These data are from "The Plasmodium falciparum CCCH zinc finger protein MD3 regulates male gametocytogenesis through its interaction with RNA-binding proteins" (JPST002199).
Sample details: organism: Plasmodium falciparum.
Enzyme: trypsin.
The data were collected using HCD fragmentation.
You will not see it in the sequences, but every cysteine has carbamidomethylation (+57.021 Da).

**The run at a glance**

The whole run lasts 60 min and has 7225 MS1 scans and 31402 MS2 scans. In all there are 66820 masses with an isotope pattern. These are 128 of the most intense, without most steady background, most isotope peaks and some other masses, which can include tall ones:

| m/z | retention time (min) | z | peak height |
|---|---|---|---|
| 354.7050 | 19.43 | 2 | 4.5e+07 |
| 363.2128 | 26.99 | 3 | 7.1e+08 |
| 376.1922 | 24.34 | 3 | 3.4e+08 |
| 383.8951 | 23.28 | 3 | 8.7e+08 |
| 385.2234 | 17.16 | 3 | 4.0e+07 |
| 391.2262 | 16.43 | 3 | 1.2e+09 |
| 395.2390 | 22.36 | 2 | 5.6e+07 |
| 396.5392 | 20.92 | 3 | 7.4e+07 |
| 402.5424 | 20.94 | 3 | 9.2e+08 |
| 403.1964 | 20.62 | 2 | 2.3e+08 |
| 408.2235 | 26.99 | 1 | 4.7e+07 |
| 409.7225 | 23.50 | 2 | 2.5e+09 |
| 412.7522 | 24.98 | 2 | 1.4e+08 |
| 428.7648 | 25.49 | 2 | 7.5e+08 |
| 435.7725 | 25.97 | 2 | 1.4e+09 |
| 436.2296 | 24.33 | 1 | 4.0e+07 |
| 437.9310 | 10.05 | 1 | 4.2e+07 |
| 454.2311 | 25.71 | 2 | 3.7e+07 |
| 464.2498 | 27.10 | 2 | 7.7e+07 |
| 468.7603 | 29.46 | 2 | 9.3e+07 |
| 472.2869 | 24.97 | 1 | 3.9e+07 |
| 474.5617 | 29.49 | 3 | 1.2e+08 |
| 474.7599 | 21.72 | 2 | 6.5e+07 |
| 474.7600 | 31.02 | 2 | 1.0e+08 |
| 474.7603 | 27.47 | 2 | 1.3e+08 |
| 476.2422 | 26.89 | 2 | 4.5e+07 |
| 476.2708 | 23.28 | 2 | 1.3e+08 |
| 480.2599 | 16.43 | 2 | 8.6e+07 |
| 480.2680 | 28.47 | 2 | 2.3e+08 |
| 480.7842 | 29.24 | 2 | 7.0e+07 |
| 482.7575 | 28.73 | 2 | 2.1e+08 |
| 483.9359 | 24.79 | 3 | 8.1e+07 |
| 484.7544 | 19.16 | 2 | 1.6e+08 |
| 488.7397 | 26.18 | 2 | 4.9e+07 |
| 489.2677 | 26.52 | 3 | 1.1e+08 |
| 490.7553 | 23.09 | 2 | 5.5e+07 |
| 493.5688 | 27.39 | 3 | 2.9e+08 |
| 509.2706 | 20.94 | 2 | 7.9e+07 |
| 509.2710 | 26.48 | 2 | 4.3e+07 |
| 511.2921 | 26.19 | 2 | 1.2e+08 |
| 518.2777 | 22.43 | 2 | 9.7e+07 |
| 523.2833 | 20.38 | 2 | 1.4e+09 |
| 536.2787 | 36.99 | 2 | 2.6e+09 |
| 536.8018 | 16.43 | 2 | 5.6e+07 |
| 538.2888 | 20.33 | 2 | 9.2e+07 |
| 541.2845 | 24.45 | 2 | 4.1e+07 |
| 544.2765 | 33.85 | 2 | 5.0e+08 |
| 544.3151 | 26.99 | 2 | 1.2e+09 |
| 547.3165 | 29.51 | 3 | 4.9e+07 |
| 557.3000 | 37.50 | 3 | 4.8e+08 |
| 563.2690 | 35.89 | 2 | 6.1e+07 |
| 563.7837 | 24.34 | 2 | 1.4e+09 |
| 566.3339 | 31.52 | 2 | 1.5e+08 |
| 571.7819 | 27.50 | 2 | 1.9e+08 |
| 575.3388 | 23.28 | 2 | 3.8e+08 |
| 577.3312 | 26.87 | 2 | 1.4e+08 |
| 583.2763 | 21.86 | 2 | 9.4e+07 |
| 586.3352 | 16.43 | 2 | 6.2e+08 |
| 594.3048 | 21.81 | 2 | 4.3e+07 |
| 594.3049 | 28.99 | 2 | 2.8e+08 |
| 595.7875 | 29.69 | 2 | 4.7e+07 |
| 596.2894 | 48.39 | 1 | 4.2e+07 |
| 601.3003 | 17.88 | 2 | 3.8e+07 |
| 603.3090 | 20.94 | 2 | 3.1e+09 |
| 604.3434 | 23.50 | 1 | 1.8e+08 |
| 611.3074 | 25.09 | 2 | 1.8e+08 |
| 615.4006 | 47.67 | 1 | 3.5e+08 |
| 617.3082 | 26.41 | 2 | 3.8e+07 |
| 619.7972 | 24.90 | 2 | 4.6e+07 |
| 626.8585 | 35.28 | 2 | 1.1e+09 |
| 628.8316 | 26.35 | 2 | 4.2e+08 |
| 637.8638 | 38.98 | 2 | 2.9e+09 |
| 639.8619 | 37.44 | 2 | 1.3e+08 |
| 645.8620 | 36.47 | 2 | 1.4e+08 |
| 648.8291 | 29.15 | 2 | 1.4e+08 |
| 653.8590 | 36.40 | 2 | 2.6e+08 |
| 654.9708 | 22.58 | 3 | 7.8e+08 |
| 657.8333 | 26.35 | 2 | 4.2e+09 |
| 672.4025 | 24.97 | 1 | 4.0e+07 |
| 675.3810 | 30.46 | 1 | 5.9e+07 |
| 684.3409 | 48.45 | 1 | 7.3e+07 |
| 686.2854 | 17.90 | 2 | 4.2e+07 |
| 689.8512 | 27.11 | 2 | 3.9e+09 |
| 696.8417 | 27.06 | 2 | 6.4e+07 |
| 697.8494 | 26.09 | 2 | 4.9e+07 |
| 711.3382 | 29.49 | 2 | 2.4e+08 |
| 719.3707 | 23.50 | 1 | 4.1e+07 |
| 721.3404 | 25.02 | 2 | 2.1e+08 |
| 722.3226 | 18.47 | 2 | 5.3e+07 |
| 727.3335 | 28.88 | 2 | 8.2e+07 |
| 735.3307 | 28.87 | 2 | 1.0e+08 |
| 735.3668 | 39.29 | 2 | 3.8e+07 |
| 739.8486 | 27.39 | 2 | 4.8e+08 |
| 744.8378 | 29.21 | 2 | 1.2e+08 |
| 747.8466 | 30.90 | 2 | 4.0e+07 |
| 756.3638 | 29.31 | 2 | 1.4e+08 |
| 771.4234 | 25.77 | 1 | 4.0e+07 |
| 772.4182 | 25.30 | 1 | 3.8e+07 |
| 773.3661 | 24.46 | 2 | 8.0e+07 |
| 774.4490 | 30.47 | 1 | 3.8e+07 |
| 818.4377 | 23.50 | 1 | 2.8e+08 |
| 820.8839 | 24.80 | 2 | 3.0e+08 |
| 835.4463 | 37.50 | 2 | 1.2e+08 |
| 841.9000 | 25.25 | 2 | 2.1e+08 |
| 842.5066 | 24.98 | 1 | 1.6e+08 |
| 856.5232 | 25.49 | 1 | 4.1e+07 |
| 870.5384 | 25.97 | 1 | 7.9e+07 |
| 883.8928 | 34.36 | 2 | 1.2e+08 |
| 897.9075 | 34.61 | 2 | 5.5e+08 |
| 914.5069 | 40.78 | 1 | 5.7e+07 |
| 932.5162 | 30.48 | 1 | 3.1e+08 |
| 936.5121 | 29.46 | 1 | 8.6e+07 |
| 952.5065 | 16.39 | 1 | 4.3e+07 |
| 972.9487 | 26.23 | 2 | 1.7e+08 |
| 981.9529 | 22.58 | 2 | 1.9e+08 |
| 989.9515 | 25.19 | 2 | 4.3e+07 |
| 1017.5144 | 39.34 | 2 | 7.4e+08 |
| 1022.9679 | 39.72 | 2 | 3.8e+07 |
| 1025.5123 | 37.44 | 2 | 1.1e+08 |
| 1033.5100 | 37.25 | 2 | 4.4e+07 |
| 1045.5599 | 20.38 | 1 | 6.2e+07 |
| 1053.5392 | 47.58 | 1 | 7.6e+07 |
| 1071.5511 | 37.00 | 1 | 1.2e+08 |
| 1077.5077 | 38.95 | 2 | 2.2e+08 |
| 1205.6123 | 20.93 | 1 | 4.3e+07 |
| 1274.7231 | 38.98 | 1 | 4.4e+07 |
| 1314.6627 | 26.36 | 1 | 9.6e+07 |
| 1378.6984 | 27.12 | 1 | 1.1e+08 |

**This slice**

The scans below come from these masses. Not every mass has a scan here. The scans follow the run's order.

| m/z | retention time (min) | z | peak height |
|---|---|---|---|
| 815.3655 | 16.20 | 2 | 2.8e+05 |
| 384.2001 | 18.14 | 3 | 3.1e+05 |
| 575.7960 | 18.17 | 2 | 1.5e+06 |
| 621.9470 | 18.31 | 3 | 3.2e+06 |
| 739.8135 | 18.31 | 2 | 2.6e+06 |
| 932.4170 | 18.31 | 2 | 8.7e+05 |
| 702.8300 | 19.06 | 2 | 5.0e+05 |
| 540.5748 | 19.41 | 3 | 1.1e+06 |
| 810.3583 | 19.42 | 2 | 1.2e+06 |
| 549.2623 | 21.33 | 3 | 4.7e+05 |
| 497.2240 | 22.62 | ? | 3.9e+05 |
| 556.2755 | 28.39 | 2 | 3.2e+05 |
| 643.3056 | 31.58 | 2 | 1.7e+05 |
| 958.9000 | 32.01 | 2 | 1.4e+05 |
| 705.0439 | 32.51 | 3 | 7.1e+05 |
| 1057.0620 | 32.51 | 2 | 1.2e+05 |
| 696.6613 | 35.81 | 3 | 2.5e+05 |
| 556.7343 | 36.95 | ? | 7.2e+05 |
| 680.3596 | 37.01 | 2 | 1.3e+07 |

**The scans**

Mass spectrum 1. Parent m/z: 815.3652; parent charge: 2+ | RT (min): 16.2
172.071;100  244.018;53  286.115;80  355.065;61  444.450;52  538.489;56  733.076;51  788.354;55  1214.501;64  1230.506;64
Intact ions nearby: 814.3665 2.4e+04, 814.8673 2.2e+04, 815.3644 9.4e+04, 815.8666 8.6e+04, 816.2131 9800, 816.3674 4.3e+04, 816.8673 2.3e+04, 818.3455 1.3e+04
Proposed sequence: NGNIQNNSSNYYNK
Assignment confidence: possible, 60%
Peak identities: y6 (788.35), b2 (172.07), b3 (286.12), y10-NH3 (1214.50)

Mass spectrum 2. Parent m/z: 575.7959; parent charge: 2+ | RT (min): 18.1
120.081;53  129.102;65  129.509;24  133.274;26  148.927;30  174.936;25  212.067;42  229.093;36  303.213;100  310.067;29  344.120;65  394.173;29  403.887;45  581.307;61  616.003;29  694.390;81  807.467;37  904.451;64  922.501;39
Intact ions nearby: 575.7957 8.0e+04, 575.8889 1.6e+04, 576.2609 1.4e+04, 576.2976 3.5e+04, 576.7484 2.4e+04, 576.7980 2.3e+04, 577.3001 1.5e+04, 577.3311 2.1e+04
Proposed sequence: NNDIIYDKR
Assignment confidence: confident, 99%
Peak identities: y2 (303.21), y4 (581.31), y5 (694.39), y6 (807.47), y7 (922.50), b2 (229.09), b3 (344.12), b2-NH3 (212.07)

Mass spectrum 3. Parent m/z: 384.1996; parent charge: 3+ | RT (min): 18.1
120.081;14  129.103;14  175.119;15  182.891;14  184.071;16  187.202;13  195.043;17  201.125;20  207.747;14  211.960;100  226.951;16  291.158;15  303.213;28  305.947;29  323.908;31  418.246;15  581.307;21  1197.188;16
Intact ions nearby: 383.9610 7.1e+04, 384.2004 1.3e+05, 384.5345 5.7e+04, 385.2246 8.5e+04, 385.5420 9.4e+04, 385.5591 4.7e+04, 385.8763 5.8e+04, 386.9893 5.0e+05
Proposed sequence: NNDIIYDKR
Assignment confidence: confident, 99%
Peak identities: y1 (175.12), y2 (303.21), y3 (418.25), y4 (581.31), y4^2 (291.16)

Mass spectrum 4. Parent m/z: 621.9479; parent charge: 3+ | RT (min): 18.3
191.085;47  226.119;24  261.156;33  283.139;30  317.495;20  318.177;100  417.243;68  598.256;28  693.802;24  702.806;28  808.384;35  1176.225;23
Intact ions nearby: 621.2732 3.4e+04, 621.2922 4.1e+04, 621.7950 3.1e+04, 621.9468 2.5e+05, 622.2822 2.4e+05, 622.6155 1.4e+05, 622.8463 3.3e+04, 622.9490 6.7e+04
Proposed sequence: MSEIHTNNENNYVGNK
Assignment confidence: probable, 90%
Peak identities: y2 (261.16), y3 (318.18), y4 (417.24), y7 (808.38), b5 (598.26), y12-NH3^2 (693.80), a2 (191.09)

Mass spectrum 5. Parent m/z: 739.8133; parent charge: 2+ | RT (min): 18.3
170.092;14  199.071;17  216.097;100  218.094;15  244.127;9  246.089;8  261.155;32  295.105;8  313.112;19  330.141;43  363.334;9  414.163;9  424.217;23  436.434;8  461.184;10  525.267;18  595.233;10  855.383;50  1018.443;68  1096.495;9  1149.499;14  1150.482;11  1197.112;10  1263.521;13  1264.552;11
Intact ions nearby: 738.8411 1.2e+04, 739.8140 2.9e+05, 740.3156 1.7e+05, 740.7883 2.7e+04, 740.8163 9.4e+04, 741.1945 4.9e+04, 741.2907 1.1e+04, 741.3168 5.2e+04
Proposed sequence: TNNMYDTNTYNK
Assignment confidence: confident, 99%
Peak identities: y2 (261.16), y3 (424.22), y4 (525.27), y7 (855.38), y8 (1018.44), y9 (1149.50), y10 (1263.52), b2 (216.10), b3 (330.14), b4 (461.18), y2-NH3 (244.13), b2-NH3 (199.07), b3-NH3 (313.11), int(NM-CO) (218.09), int(NM) (246.09)

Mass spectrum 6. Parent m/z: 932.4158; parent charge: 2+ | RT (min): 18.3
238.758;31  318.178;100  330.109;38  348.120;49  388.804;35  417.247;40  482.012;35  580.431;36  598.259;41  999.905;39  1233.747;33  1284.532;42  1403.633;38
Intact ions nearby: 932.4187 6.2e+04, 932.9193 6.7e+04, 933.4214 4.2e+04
Proposed sequence: MSEIHTNNENNYVGNK
Assignment confidence: probable, 90%
Peak identities: y3 (318.18), y4 (417.25), y12 (1403.63), b3 (348.12), b11 (1284.53), b3-H2O (330.11)

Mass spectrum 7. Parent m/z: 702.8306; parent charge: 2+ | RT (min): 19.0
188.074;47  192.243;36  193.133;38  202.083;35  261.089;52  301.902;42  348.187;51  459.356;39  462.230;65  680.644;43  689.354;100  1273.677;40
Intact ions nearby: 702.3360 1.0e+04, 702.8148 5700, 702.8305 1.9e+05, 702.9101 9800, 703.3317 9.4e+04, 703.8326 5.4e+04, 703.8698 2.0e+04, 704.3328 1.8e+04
Proposed sequence: MENNNINLNSNK
Assignment confidence: probable, 90%
Peak identities: y3 (348.19), y4 (462.23), y6 (689.35), b2 (261.09), int(NS) (202.08)

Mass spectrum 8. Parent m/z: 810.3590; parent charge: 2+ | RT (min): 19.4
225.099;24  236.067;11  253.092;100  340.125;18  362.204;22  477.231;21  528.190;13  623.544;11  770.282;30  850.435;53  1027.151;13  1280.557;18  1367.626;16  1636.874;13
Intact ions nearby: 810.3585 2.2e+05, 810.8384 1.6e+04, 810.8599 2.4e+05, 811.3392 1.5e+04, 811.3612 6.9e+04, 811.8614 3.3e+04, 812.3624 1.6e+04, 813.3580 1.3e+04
Proposed sequence: DHSGMNQPYIDSQK
Assignment confidence: probable, 90%
Peak identities: y3 (362.20), y4 (477.23), y7 (850.44), y12 (1367.63), b2 (253.09), b3 (340.13), b5 (528.19), b7 (770.28), a2 (225.10)

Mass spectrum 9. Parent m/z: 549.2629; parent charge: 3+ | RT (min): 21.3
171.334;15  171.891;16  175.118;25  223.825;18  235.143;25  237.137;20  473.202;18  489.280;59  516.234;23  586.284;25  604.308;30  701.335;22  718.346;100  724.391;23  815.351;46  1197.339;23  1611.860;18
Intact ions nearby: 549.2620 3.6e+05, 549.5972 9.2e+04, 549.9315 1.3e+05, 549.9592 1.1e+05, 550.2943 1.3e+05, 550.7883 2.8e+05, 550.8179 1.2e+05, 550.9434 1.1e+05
Proposed sequence: DNKDLNDINDSNIR
Assignment confidence: confident, 99%
Peak identities: y1 (175.12), y4 (489.28), y5 (604.31), y6 (718.35), b4 (473.20), b5 (586.28), b7 (815.35), y6-NH3 (701.34)

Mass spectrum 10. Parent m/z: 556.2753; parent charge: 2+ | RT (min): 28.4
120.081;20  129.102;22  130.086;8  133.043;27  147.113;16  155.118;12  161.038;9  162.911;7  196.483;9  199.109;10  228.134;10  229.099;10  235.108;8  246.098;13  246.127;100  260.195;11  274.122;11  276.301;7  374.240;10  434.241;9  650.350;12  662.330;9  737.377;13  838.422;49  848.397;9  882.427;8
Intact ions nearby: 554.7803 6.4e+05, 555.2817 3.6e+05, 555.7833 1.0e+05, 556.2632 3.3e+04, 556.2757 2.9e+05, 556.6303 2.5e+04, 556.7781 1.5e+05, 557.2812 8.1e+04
Proposed sequence: CLTSFENIK
Assignment confidence: confident, 99%
Peak identities: y1 (147.11), y2 (260.20), y3 (374.24), y5 (650.35), y6 (737.38), y7 (838.42), b2 (274.12), y1-H2O (129.10), y1-NH3 (130.09), a1 (133.04), a2 (246.13), int(NI) (228.13), int(SF) (235.11), imm(F) (120.08)

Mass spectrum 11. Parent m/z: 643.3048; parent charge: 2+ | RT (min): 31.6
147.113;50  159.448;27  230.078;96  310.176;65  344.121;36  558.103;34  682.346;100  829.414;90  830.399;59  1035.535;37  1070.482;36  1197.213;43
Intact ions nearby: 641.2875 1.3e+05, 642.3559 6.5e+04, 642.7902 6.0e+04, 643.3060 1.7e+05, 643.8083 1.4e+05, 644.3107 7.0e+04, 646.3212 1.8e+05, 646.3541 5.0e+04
Proposed sequence: DNNLFGSVEYK
Assignment confidence: confident, 99%
Peak identities: y1 (147.11), y2 (310.18), y6 (682.35), y7 (829.41), b2 (230.08), b3 (344.12)

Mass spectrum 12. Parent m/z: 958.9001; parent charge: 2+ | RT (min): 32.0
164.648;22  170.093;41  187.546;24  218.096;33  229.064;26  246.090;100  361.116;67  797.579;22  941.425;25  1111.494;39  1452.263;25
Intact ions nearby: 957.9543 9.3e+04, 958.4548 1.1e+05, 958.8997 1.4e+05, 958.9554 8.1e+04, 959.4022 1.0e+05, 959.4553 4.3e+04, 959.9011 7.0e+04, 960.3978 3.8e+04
Proposed sequence: NMDISNMMNNNENFTK
Assignment confidence: possible, 60%
Peak identities: y9 (1111.49), b2 (246.09), b3 (361.12), b2-NH3 (229.06), a2 (218.10)

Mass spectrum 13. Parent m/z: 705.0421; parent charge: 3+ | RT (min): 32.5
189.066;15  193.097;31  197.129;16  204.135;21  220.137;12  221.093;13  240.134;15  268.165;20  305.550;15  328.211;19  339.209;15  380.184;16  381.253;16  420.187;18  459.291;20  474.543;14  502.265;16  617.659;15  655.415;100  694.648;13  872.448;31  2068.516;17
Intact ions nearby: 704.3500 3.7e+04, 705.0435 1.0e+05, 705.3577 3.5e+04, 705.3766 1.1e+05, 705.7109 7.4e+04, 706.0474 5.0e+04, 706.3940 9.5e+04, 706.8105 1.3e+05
Proposed sequence: GYEKPSPIQEESIPVALAGK
Assignment confidence: probable, 90%
Peak identities: y2 (204.14), y5 (459.29), y7 (655.42), y7^2 (328.21), b2 (221.09), b7^2 (380.18), b8 (872.45), a2 (193.10), int(PV) (197.13), int(PVA) (268.17), int(IPVA) (381.25)

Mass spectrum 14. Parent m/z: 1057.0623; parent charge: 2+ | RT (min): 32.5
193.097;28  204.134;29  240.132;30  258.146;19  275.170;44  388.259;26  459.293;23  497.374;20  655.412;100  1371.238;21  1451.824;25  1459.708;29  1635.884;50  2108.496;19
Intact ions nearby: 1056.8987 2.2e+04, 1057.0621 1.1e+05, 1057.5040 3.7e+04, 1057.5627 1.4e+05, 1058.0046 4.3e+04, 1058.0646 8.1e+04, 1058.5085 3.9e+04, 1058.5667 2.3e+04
Same neutral mass as scan 13, at another charge and at about the same time. The peaks in common include scan 13's y2, y5 and y7.
Proposed sequence: GYEKPSPIQEESIPVALAGK
Assignment confidence: probable, 90%
Peak identities: y2 (204.13), y3 (275.17), y4 (388.26), y5 (459.29), y7 (655.41), y14 (1451.82), y16 (1635.88), y3-NH3 (258.15), a2 (193.10)

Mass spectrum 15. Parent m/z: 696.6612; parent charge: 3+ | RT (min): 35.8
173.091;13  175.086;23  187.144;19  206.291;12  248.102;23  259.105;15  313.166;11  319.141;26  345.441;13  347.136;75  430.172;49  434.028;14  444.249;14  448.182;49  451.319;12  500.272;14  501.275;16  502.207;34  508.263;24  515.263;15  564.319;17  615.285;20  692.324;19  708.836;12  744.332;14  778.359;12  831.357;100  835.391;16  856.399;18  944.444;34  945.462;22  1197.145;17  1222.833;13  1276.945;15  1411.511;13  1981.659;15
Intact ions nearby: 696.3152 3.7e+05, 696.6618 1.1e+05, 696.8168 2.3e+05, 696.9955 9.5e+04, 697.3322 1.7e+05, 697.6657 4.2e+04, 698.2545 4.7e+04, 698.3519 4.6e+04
Proposed sequence: unknown

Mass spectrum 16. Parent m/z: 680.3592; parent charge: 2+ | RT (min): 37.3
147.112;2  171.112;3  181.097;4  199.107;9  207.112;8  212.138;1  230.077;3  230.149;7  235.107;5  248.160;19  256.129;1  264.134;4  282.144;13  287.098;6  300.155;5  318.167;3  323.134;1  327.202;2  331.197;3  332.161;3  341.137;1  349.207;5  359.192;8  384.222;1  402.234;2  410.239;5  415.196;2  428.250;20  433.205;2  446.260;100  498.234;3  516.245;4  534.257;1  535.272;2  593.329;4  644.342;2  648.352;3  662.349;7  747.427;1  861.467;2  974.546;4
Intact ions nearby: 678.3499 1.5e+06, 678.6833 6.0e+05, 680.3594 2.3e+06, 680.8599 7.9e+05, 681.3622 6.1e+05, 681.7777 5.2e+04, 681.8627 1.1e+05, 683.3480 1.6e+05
Proposed sequence: DNGVLNVISSVDK
Assignment confidence: probable, 90%
Peak identities: y1 (147.11), y5 (535.27), y6 (648.35), y7 (747.43), y8 (861.47), y9 (974.55), b2 (230.08), b3 (287.10)

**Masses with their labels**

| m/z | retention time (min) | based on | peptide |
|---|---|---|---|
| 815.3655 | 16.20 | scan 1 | NGNIQNNSSNYYNK (uncertain) |
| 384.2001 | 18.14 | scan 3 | NNDIIYDKR |
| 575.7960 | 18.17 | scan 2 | NNDIIYDKR |
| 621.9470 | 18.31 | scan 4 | MSEIHTNNENNYVGNK |
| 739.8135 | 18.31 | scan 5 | TNNMYDTNTYNK |
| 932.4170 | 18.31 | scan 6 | MSEIHTNNENNYVGNK |
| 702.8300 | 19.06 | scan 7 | MENNNINLNSNK |
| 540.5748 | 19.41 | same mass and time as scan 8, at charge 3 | DHSGMNQPYIDSQK |
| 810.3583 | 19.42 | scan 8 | DHSGMNQPYIDSQK |
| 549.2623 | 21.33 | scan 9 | DNKDLNDINDSNIR |
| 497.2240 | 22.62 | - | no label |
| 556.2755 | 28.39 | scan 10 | CLTSFENIK |
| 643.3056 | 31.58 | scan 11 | DNNLFGSVEYK |
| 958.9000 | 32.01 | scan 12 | NMDISNMMNNNENFTK (uncertain) |
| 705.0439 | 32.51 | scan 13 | GYEKPSPIQEESIPVALAGK |
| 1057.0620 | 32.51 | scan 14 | GYEKPSPIQEESIPVALAGK |
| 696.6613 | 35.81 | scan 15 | no label |
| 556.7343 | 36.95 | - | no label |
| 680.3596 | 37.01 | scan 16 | DNGVLNVISSVDK |